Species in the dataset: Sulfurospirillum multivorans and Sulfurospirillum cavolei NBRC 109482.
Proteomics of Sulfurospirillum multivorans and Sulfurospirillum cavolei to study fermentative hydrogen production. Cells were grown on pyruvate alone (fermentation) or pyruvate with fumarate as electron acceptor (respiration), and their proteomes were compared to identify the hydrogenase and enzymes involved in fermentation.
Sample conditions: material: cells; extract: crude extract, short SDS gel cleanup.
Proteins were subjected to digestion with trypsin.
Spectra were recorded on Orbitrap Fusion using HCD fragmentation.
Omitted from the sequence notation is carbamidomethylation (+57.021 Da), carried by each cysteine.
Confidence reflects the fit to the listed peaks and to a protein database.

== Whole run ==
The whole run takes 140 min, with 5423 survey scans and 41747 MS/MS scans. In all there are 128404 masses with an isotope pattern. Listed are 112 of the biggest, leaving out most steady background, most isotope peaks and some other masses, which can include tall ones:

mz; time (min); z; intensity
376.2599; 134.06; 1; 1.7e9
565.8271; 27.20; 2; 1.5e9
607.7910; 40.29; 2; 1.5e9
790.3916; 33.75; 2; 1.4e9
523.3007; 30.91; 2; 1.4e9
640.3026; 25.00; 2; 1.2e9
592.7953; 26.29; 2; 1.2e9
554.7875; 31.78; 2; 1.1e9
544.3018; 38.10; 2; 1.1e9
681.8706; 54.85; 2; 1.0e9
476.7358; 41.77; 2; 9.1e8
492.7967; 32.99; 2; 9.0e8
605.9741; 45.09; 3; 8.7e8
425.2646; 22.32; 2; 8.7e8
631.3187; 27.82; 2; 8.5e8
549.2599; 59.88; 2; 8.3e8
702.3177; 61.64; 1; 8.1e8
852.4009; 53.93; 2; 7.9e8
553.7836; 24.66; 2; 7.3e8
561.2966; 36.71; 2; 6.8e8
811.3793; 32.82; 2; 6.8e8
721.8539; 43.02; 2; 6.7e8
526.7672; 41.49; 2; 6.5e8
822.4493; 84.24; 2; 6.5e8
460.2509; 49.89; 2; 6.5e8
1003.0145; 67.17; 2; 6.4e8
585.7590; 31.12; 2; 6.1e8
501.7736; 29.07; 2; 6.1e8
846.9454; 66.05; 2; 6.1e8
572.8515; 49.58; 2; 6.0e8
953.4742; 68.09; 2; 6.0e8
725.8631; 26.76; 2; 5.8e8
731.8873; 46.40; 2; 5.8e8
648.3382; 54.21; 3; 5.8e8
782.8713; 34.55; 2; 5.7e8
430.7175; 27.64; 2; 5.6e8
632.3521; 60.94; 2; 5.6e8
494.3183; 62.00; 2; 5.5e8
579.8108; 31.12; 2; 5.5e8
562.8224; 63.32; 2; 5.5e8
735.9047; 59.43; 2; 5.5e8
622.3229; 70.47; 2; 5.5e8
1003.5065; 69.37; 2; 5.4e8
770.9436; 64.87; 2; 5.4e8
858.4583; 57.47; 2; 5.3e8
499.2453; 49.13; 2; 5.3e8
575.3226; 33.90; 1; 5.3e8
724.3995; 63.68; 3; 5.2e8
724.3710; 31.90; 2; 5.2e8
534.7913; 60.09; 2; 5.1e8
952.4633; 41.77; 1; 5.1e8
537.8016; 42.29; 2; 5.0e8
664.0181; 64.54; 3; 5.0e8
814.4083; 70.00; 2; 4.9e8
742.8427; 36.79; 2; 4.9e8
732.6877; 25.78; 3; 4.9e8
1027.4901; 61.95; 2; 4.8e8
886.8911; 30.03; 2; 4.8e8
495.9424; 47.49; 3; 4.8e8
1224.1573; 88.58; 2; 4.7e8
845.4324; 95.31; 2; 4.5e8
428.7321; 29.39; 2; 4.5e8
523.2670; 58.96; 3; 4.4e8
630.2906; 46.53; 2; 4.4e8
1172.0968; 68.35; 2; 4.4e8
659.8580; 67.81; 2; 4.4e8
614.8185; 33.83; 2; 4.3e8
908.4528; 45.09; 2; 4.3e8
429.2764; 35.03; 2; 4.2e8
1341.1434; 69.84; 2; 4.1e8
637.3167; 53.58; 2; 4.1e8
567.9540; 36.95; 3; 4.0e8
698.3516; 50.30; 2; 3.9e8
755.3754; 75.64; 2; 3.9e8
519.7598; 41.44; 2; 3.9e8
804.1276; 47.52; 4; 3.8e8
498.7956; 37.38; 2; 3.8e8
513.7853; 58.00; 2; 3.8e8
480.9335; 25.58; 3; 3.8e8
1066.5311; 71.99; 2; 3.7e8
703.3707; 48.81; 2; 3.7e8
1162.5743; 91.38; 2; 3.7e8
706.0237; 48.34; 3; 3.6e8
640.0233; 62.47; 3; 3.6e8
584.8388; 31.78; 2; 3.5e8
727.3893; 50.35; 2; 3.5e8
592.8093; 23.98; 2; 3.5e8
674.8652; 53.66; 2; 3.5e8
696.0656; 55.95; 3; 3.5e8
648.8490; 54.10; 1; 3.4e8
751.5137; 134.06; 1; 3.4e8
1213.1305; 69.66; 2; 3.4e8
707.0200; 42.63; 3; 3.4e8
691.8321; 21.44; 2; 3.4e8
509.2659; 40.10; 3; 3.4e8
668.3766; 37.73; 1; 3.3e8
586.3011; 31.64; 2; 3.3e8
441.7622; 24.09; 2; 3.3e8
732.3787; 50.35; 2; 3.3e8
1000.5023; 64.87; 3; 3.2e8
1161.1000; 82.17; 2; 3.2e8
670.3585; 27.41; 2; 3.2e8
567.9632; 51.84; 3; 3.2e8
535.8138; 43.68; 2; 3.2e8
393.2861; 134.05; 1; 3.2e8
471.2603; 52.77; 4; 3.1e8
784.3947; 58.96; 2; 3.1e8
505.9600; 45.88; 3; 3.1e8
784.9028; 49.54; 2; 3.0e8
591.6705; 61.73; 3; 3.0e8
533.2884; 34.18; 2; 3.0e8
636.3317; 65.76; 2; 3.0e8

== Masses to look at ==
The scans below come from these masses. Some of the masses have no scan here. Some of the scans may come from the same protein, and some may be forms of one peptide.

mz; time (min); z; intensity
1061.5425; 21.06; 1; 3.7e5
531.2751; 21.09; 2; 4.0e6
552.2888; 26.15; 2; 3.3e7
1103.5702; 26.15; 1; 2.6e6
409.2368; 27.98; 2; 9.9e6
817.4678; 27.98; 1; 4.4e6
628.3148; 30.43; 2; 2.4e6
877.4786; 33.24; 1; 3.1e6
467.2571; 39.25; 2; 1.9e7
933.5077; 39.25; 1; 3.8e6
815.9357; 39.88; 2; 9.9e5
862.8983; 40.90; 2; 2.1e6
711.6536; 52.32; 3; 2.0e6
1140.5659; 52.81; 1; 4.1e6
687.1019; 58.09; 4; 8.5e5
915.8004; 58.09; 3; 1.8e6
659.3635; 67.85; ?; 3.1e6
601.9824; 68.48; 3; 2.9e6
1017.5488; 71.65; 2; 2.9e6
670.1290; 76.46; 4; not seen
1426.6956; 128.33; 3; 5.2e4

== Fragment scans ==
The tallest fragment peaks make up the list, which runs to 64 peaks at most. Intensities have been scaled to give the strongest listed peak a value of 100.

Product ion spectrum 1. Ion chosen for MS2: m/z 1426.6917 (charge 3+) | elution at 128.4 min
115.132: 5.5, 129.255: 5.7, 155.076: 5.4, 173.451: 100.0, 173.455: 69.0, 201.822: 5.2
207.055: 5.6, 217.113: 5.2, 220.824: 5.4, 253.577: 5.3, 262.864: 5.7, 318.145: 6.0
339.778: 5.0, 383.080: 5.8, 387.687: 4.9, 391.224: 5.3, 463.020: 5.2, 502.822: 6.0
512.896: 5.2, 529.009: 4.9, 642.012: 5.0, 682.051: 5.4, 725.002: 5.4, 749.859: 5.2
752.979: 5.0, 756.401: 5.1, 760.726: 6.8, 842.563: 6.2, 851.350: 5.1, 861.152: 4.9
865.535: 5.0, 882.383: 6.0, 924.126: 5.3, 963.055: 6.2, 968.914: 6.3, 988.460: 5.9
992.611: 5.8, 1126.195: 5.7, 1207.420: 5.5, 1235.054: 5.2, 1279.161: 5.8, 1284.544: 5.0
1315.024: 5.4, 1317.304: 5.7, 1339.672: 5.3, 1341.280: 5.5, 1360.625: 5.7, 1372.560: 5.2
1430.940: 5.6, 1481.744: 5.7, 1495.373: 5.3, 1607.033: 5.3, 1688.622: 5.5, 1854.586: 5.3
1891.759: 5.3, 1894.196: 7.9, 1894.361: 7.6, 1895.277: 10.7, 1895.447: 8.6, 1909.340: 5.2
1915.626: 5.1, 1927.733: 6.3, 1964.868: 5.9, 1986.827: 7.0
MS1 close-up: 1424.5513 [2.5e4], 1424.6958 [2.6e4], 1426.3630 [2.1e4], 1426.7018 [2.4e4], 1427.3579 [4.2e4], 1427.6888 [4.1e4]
Match: unidentified

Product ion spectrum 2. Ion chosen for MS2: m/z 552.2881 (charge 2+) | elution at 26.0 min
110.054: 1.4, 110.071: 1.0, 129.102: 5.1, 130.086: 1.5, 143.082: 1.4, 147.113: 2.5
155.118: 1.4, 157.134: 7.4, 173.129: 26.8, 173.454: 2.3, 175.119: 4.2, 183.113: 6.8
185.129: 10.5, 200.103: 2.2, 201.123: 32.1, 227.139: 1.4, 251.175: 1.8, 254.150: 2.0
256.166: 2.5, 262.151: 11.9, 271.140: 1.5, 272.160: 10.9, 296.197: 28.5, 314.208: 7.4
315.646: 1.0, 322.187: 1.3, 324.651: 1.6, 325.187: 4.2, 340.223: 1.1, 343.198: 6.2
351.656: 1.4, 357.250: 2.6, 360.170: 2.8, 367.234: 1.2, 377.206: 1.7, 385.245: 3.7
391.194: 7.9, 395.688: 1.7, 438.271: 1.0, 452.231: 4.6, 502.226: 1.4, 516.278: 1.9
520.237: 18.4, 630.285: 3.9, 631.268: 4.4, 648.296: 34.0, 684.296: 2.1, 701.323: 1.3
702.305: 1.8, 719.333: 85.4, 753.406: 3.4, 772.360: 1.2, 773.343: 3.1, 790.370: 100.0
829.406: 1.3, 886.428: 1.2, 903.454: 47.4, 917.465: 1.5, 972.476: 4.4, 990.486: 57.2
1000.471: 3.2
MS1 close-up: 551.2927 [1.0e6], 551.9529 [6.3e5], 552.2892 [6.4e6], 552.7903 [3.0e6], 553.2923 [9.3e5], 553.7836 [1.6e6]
Match: ISLAAQEESR, probability 99%
Identified fragments:
143.082,int. AA
157.134,int. LA-CO
173.129,a2
175.119,y1
183.113,b2-H2O
185.129,int. LA
200.103,int. AQ
201.123,b2
254.150,int. SLA-H2O
256.166,int. LAA
262.151,y2
271.140,int. AAQ
272.160,int. SLA
296.197,b3-H2O
314.208,b3
315.646,y5-H2O++
324.651,y5++
343.198,int. SLAA
351.656,y6-NH3++
357.250,a4
360.170,y6++
367.234,b4-H2O
385.245,b4
391.194,y3
395.688,y7++
438.271,b5-H2O
452.231,y8++
502.226,y4-H2O
520.237,y4
630.285,y5-H2O
631.268,y5-NH3
648.296,y5
701.323,y6-H2O
702.305,y6-NH3
719.333,y6
772.360,y7-H2O
773.343,y7-NH3
790.370,y7
886.428,y8-NH3
903.454,y8
972.476,y9-H2O
990.486,y9

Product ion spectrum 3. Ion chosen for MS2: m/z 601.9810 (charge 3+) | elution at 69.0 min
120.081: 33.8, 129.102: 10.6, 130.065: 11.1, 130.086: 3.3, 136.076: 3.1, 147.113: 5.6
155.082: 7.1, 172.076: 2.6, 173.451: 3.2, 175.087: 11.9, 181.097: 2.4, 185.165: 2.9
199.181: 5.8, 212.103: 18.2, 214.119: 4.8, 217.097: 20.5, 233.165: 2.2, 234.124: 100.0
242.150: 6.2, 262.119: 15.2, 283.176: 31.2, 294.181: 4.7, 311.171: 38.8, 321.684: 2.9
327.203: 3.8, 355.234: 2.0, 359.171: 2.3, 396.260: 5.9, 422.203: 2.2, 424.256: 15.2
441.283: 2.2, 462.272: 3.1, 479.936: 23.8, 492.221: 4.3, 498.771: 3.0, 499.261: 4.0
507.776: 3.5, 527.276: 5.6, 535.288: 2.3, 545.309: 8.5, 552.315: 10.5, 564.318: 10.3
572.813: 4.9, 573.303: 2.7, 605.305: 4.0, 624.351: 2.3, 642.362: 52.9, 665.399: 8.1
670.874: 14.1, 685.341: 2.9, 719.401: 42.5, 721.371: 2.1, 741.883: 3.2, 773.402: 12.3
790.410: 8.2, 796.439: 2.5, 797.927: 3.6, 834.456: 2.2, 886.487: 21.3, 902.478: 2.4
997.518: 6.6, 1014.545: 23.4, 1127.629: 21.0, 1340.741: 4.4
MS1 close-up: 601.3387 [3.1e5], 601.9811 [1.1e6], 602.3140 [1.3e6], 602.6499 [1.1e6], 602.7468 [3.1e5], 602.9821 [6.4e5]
Match: no reliable match

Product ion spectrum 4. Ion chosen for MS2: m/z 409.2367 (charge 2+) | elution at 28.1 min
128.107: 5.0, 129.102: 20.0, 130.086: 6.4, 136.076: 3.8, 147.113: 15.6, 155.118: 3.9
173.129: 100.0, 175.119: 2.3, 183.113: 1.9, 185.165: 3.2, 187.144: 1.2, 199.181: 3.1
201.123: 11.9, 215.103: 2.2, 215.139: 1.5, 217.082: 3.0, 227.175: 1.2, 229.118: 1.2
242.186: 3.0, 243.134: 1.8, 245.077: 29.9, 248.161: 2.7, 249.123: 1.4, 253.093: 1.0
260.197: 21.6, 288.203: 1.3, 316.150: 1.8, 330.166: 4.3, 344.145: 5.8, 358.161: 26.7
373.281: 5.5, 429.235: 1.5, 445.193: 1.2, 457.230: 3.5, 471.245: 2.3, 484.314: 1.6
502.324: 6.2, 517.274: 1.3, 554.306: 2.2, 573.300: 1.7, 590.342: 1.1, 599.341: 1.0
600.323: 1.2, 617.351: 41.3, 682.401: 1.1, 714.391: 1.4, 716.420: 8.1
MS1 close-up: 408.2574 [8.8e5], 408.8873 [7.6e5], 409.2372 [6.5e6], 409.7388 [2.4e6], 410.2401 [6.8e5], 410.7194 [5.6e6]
Match: TVDEIIK, probability 99%
Identified fragments:
129.102,y1-H2O
130.086,y1-NH3
147.113,y1
173.129,a2
183.113,b2-H2O
199.181,int. II-CO
201.123,b2
215.103,int. VD
215.139,int. EI-CO
217.082,int. DE-CO
227.175,int. II
242.186,y2-H2O
243.134,int. EI
245.077,int. DE
260.197,y2
316.150,b3
344.145,int. VDE
358.161,int. DEI
373.281,y3
445.193,b4
457.230,int. VDEI
471.245,int. DEII
484.314,y4-H2O
502.324,y4
599.341,y5-H2O
600.323,y5-NH3
617.351,y5
716.420,y6

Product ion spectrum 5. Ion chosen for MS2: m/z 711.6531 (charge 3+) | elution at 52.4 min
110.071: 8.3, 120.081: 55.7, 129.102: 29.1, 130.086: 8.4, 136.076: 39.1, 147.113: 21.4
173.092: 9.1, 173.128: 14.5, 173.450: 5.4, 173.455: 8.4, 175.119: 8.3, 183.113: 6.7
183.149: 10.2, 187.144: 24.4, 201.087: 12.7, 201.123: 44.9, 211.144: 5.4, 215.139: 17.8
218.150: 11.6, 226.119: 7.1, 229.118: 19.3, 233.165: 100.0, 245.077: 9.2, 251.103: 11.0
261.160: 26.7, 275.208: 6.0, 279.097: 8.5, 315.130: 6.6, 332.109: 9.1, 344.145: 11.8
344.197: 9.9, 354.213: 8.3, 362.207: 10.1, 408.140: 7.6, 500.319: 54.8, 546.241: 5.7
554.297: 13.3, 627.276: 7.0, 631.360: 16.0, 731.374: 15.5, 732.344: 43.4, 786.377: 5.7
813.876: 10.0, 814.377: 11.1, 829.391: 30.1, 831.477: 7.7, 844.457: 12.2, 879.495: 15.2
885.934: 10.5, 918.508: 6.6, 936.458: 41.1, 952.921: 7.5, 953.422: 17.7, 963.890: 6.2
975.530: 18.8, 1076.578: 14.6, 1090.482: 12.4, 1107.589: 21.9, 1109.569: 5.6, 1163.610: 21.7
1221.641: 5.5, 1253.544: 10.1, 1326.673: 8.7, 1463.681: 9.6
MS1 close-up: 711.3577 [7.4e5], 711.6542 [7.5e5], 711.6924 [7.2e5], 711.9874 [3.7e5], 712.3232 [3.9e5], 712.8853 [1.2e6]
Match: VEDYYPIYHNFEESEAK, probability 99%
Identified fragments:
110.071,imm H
120.081,imm F
129.102,y1-H2O
130.086,y1-NH3
136.076,imm Y
147.113,y1
201.123,a2
218.150,y2
229.118,b2
344.145,b3
408.140,int. EDY
546.241,y5-NH3
627.276,y10++
732.344,y12++
813.876,y13++
814.377,y13++ isotope
952.921,y15++
953.422,y8
1090.482,y9
1253.544,y10
1463.681,y12
Likely co-fragmented peptide: FITLSDEYSTGSSIMPQKK, 3+, precursor 711.36. Ions: b2 261.160, y2 275.208, b3 362.207, y4 500.319, y5 631.360, y7 831.477, y8 918.508, y9 975.530, y10 1076.578, y11 1163.610, y12 1326.673

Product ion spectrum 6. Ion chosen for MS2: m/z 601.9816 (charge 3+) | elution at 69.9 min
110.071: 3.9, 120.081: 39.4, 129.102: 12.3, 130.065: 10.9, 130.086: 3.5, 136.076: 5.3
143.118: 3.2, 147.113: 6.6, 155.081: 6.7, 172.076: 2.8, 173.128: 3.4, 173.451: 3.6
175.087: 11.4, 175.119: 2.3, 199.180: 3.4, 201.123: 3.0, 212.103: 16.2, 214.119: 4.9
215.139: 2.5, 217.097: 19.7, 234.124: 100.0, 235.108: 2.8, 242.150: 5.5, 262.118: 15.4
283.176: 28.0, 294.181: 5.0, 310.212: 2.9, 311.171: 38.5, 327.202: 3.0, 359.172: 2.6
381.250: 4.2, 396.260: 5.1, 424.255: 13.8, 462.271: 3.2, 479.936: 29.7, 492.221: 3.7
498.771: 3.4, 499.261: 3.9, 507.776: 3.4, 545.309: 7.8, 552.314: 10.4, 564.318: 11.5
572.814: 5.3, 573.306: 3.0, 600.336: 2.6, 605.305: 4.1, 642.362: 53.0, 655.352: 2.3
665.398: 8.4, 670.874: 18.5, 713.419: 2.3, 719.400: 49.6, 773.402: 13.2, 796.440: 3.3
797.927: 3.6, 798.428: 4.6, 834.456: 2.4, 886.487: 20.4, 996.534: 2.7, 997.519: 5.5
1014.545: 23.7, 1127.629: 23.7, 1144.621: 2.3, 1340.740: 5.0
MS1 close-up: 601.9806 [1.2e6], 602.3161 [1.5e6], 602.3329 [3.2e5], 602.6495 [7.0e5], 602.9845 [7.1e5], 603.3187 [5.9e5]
Match: no peptide assigned

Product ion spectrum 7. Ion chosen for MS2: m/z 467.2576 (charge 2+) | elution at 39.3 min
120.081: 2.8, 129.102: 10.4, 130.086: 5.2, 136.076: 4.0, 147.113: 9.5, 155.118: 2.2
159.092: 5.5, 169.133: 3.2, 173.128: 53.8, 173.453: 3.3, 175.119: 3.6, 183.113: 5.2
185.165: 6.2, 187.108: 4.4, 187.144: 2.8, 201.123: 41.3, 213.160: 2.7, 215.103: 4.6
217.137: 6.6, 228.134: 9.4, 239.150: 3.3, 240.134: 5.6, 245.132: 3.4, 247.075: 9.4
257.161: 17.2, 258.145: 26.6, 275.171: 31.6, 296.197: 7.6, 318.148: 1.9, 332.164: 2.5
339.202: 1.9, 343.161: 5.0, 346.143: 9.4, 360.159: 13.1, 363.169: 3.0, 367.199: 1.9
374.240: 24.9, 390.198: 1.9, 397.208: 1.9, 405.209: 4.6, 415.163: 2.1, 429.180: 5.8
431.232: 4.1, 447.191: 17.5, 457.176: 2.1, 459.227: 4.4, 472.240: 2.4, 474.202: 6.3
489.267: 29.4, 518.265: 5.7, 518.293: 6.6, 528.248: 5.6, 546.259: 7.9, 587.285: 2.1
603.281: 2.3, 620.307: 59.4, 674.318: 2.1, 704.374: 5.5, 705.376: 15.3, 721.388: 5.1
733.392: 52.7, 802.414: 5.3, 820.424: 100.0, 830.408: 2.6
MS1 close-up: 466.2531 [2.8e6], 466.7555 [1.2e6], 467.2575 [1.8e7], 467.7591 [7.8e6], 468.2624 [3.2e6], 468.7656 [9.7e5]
Match: ISIMDVQK, probability 99%
Identified fragments:
129.102,y1-H2O
130.086,y1-NH3
147.113,y1
173.128,a2
183.113,b2-H2O
187.108,int. DV-CO
201.123,b2
215.103,int. DV
217.137,int. IM-CO
245.132,int. IM
247.075,int. MD
257.161,y2-H2O
258.145,y2-NH3
275.171,y2
296.197,b3-H2O
332.164,int. SIM
343.161,int. DVQ
346.143,int. MDV
360.159,int. IMD
367.199,y6++
374.240,y3
447.191,int. SIMD
459.227,int. IMDV
472.240,y4-NH3
474.202,int. MDVQ
489.267,y4
603.281,y5-NH3
620.307,y5
733.392,y6
802.414,y7-H2O
820.424,y7
Likely co-fragmented peptide: AGVWLTER, 2+, precursor 466.25. Ions: y1 175.119, b3 228.134, y3 405.209, y4 518.293, y5 704.374

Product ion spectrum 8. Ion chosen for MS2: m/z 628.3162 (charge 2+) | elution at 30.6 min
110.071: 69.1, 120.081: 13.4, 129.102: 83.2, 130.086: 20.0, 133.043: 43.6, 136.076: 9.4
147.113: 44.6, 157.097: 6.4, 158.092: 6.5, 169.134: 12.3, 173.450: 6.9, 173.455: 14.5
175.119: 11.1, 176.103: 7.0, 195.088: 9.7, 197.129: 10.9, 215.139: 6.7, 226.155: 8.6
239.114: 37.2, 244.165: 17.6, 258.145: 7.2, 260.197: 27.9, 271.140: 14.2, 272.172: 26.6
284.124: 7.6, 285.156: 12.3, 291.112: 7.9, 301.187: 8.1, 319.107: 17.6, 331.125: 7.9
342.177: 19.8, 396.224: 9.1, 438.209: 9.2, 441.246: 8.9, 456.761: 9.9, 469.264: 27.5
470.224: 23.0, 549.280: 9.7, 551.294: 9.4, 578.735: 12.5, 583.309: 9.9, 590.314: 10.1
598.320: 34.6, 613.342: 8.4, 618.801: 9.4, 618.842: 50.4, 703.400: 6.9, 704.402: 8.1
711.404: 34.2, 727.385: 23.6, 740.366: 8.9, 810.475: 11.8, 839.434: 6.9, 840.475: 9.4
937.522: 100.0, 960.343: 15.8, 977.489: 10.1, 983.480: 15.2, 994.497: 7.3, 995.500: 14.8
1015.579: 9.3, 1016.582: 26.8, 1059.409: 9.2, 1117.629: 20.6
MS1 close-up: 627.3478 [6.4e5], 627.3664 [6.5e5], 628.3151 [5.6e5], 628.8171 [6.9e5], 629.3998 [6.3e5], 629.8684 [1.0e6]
Match: TGCPLNNNIPR, probability 99%
Identified fragments:
133.043,imm C(cam)
158.092,y1-NH3
175.119,y1
272.172,y2
291.112,a3
319.107,b3
342.177,int. LNN
469.264,y8++
549.280,y9++
613.342,y5
727.385,y6
840.475,y7
937.522,y8

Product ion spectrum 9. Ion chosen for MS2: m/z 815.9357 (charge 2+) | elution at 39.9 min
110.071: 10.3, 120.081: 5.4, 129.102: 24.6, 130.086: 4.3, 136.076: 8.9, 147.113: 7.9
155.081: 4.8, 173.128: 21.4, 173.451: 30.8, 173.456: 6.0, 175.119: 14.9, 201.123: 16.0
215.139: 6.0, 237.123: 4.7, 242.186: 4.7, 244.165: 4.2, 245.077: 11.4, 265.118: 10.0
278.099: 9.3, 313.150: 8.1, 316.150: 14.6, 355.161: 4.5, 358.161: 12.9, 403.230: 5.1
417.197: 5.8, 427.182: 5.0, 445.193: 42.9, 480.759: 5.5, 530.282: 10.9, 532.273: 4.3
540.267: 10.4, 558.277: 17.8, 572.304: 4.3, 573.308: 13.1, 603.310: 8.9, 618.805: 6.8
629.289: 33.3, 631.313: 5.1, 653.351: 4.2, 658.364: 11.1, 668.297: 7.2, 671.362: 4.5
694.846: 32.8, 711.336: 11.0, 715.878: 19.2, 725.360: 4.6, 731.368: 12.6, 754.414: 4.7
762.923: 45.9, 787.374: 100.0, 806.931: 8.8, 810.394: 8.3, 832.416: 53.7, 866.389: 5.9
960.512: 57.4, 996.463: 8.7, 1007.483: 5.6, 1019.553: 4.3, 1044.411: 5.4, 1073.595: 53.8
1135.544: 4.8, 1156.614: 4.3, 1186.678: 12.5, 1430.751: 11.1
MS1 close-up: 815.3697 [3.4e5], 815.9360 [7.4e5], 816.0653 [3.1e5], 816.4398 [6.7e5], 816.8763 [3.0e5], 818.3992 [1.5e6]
Against scan 4, the neutral mass is about 813.40 Da heavier. Recurring here: scan 4's b2, b3 and b4. Moved by the same mass: that scan's y1 to 960.512 (y8 here), y2 to 1073.595 (y9 here), y3 to 1186.678 (y10 here), y5 to 1430.751 (y12 here).
Match: TVDEIIKTQAEVER, probability 99%
Identified fragments:
173.128,a2
175.119,y1
201.123,b2
242.186,int. IK
245.077,int. DE
316.150,b3
358.161,int. DEI
403.230,y3
417.197,a4
427.182,b4-H2O
445.193,b4
480.759,y8++
530.282,a5
532.273,y4
540.267,b5-H2O
558.277,b5
603.310,y5
653.351,b6-H2O
658.364,y11++
671.362,b6
715.878,y12++
731.368,y6
806.931,precursor-H2O++
832.416,y7
960.512,y8
1073.595,y9
1186.678,y10
1430.751,y12

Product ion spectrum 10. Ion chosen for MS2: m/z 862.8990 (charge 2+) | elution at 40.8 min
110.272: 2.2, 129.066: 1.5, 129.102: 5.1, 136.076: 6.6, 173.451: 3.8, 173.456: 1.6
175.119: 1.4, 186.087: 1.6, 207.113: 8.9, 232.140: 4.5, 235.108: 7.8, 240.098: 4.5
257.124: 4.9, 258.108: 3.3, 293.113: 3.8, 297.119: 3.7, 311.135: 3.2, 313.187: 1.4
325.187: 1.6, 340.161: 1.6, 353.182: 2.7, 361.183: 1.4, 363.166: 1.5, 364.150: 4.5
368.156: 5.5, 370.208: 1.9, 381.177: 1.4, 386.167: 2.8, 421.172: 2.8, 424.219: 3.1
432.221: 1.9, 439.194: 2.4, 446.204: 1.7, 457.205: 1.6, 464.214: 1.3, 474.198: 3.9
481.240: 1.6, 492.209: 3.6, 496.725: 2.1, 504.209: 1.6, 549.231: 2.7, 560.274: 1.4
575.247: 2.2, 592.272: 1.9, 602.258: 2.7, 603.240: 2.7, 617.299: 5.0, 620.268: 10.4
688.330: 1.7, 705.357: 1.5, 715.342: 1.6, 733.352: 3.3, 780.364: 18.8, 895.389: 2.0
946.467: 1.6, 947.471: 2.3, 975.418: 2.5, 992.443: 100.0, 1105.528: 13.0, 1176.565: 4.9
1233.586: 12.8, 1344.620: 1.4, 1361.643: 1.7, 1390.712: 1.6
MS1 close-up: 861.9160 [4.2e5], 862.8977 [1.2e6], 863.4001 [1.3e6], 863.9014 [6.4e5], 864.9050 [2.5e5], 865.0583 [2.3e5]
Match: AYEQGAIPDYGQAEGR, probability 99%
Identified fragments:
129.066,int. GA
136.076,imm Y
175.119,y1
186.087,int. QG
207.113,a2
232.140,y2
235.108,b2
240.098,int. EQ-H2O
257.124,int. QGA
258.108,int. EQ
293.113,int. YE
361.183,y3
364.150,b3
370.208,int. QGAI
386.167,int. EQGA
421.172,int. YEQ
432.221,y4
439.194,y8-H2O++
464.214,a4
474.198,b4-H2O
492.209,b4
496.725,y9++
549.231,b5
560.274,y5
592.272,a6
602.258,b6-H2O
603.240,b6-NH3
617.299,y6
620.268,b6
705.357,a7
715.342,b7-H2O
733.352,b7
780.364,y7
895.389,y8
975.418,y9-NH3
992.443,y9
1105.528,y10
1176.565,y11
1233.586,y12
1344.620,y13-NH3
1361.643,y13

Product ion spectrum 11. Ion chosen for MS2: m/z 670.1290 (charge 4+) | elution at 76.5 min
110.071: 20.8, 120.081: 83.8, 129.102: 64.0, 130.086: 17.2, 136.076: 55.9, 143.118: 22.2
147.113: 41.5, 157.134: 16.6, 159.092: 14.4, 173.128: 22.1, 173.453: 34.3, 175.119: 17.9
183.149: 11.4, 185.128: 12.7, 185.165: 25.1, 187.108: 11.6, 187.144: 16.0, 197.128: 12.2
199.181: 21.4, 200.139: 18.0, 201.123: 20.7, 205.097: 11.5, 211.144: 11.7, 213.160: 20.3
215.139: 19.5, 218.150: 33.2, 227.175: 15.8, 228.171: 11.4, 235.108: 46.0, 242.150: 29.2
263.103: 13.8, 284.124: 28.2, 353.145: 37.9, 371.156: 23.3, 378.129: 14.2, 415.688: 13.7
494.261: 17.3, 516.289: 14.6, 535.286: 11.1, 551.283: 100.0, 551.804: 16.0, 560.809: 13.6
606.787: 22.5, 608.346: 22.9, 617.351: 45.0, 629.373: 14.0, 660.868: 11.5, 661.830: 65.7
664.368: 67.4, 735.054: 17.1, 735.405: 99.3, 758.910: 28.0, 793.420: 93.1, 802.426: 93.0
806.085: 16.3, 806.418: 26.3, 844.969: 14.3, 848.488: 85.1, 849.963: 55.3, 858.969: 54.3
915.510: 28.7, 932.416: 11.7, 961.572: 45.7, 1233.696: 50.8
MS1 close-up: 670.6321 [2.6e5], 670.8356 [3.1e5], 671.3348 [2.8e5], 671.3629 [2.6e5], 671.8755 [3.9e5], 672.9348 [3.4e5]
Match: LQTKPHSVQTLPADSIILALGFEAK, probability 99%
Identified fragments:
110.071,imm H
120.081,imm F
129.102,y1-H2O
130.086,y1-NH3
147.113,y1
157.134,int. LA-CO
183.149,int. LP-CO
185.128,int. LA
187.108,int. SV
187.144,int. TL-CO
197.128,int. TL-H2O
199.181,int. II-CO
200.139,y2-H2O
201.123,y2-NH3
205.097,int. GF
211.144,int. LP
215.139,int. TL
218.150,y2
227.175,int. II
242.150,b2
284.124,int. PAD
371.156,int. PADS
494.261,y4
535.286,b15+++
551.283,y5
551.804,b10-H2O++
560.809,b10++
608.346,b11-H2O++
617.351,b11++
664.368,y6
735.405,y7
758.910,b14++
793.420,b15-H2O++
802.426,b15++
848.488,y8
849.963,b16-H2O++
858.969,b16++
915.510,b17++
961.572,y9
1233.696,b11

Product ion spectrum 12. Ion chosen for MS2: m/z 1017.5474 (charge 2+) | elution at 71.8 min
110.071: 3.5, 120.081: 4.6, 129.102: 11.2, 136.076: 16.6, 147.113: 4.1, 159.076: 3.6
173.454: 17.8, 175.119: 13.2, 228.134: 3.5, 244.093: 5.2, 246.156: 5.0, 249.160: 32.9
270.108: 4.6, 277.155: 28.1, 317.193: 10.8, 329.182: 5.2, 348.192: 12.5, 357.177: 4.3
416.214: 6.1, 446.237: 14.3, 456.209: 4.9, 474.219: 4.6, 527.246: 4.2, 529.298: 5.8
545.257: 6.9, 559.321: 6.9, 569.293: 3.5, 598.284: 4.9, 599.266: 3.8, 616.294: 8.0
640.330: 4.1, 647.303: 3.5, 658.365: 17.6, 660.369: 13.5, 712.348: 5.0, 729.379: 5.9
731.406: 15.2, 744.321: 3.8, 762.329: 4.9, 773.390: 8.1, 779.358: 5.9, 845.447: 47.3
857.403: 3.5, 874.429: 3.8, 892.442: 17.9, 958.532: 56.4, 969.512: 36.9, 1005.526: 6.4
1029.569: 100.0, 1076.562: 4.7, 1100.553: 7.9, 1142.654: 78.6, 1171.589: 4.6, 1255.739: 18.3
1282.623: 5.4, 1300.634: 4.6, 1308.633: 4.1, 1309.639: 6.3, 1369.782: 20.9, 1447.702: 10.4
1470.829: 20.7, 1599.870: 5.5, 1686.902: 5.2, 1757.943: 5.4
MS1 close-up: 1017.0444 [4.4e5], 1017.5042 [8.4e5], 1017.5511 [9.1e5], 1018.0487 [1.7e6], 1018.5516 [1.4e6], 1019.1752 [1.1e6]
Match: YIASETNLLALNATIEAAR, probability 99%
Identified fragments:
136.076,imm Y
159.076,int. AS
175.119,y1
228.134,int. NL
246.156,y2
249.160,a2
277.155,b2
317.193,y3
329.182,int. TNL
348.192,b3
446.237,y4
559.321,y5
647.303,b6-H2O
660.369,y6
731.406,y7
762.329,b7-NH3
779.358,b7
845.447,y8
874.429,b8-H2O
892.442,b8
958.532,y9
1005.526,b9
1029.569,y10
1076.562,b10
1142.654,y11
1255.739,y12
1369.782,y13
1470.829,y14
1599.870,y15
1686.902,y16
1757.943,y17

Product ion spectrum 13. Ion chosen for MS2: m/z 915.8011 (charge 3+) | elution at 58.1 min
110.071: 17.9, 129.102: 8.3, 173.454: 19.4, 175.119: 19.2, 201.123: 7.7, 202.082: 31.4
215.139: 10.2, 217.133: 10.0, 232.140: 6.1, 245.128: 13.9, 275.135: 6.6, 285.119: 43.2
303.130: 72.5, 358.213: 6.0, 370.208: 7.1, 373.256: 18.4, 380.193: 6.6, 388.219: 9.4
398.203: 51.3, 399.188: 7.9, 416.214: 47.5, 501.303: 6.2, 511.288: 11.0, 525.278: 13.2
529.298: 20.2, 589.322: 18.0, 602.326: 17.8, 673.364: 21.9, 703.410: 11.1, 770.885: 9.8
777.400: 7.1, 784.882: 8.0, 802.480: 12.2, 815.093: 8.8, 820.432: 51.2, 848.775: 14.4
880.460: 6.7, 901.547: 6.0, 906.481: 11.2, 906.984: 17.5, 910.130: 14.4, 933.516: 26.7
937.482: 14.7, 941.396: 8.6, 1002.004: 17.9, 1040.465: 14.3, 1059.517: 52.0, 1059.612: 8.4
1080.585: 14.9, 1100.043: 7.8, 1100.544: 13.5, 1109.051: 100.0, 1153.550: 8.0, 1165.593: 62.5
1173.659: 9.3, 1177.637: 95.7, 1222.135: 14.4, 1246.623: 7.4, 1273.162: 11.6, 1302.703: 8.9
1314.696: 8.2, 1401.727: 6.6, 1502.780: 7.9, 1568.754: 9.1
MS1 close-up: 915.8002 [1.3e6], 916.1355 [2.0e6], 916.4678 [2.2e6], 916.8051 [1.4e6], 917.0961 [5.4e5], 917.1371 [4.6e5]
Match: SNTLIVDENKETSHPFIFAGGDVVR, probability 99%
Identified fragments:
110.071,imm H
175.119,y1
202.082,b2
215.139,int. TL
217.133,int. PF-CO
245.128,int. PF
275.135,a3
285.119,b3-H2O
303.130,b3
358.213,int. PFI
373.256,y3
388.219,a4
398.203,b4-H2O
399.188,b4-NH3
416.214,b4
501.303,a5
511.288,b5-H2O
529.298,b5
589.322,y11++
602.326,y6
673.364,y7
784.882,b14++
815.093,y22+++
820.432,y8
848.775,y23+++
880.460,y16++
910.130,precursor-NH3+++
933.516,y9
937.482,y17++
1002.004,y18++
1059.517,y19++
1080.585,y10
1100.043,y20-H2O++
1100.544,y20-NH3++
1109.051,y20++
1165.593,y21++
1177.637,y11
1222.135,y22++
1314.696,y12
1401.727,y13
1502.780,y14
1568.754,b14

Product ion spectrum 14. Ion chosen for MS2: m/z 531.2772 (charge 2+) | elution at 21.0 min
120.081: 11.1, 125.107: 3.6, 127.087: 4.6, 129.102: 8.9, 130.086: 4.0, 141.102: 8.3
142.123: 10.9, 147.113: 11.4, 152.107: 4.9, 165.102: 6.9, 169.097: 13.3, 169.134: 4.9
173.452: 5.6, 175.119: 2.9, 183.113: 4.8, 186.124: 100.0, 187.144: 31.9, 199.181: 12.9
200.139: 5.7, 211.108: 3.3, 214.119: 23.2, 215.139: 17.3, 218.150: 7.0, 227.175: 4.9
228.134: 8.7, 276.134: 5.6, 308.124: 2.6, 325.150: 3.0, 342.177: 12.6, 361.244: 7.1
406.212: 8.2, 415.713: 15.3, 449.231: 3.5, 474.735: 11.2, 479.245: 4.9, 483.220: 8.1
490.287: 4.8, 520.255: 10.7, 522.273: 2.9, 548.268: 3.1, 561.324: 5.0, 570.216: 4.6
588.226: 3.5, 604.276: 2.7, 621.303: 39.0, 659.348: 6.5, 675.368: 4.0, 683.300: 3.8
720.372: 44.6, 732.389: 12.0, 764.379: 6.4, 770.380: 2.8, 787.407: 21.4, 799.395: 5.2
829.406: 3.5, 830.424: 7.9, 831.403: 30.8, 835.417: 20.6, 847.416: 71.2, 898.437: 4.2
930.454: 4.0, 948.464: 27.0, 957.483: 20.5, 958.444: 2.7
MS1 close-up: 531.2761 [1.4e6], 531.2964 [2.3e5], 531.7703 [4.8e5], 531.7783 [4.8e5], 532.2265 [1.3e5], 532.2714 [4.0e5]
Match: NVQVTNGMAK, probability 99%
Identified fragments:
129.102,y1-H2O
130.086,y1-NH3
147.113,y1
186.124,a2
200.139,y2-H2O
214.119,b2
218.150,y2
228.134,int. VQ
325.150,b3-NH3
342.177,b3
406.212,y4
415.713,y8-H2O++
520.255,y5
522.273,precursor-H2O++
604.276,y6-NH3
621.303,y6
720.372,y7
830.424,y8-H2O
831.403,y8-NH3

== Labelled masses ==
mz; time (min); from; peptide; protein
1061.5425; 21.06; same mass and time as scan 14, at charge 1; NVQVTNGMAK; Methyl-accepting chemotaxis protein (A0AA86AM73)
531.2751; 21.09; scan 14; NVQVTNGMAK; Methyl-accepting chemotaxis protein (A0AA86AM73)
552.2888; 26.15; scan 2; ISLAAQEESR; Methyl-accepting chemotaxis protein (A0AA86AM73)
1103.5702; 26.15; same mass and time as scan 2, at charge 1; ISLAAQEESR; Methyl-accepting chemotaxis protein (A0AA86AM73)
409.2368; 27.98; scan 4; TVDEIIK; Methyl-accepting chemotaxis protein (A0AA86AM73)
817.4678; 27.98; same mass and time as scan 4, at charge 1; TVDEIIK; Methyl-accepting chemotaxis protein (A0AA86AM73)
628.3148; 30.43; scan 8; TGCPLNNNIPR; Oxidoreductase, glutamate synthase [NADPH] small chain-like protein (A0AA86DZ96)
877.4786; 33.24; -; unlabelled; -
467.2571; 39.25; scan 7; ISIMDVQK; Methyl-accepting chemotaxis protein (A0AA86AM73)
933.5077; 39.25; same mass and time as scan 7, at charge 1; ISIMDVQK; Methyl-accepting chemotaxis protein (A0AA86AM73)
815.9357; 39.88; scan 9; TVDEIIKTQAEVER; Methyl-accepting chemotaxis protein (A0AA86AM73)
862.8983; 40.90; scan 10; AYEQGAIPDYGQAEGR; Oxidoreductase, glutamate synthase [NADPH] small chain-like protein (A0AA86DZ96)
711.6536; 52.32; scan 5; VEDYYPIYHNFEESEAK; Oxidoreductase, glutamate synthase [NADPH] small chain-like protein (A0AA86DZ96)
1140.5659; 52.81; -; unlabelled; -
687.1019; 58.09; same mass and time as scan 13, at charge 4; SNTLIVDENKETSHPFIFAGGDVVR; Oxidoreductase, glutamate synthase [NADPH] small chain-like protein (A0AA86DZ96)
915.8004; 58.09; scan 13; SNTLIVDENKETSHPFIFAGGDVVR; Oxidoreductase, glutamate synthase [NADPH] small chain-like protein (A0AA86DZ96)
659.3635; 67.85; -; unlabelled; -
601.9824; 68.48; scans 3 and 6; unlabelled; -
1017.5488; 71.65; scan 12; YIASETNLLALNATIEAAR; Methyl-accepting chemotaxis protein (A0AA86AM73)
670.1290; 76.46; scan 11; LQTKPHSVQTLPADSIILALGFEAK; Oxidoreductase, glutamate synthase [NADPH] small chain-like protein (A0AA86DZ96)
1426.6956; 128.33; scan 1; unlabelled; -

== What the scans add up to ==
- Scans 2, 4, 7, 9, 12 and 14: 6 peptides of Methyl-accepting chemotaxis protein (SMUL_2132, A0AA86AM73). These scans cover residues 248-257, 275-293, 324-331 and 343-366 of its 393 residues.
- Scans 5, 8, 10, 11 and 13: 5 peptides of Oxidoreductase, glutamate synthase [NADPH] small chain-like protein (SMUL_1304, A0AA86DZ96). These scans cover residues 21-37, 63-73, 137-152, 378-402 and 417-441 of its 474 residues.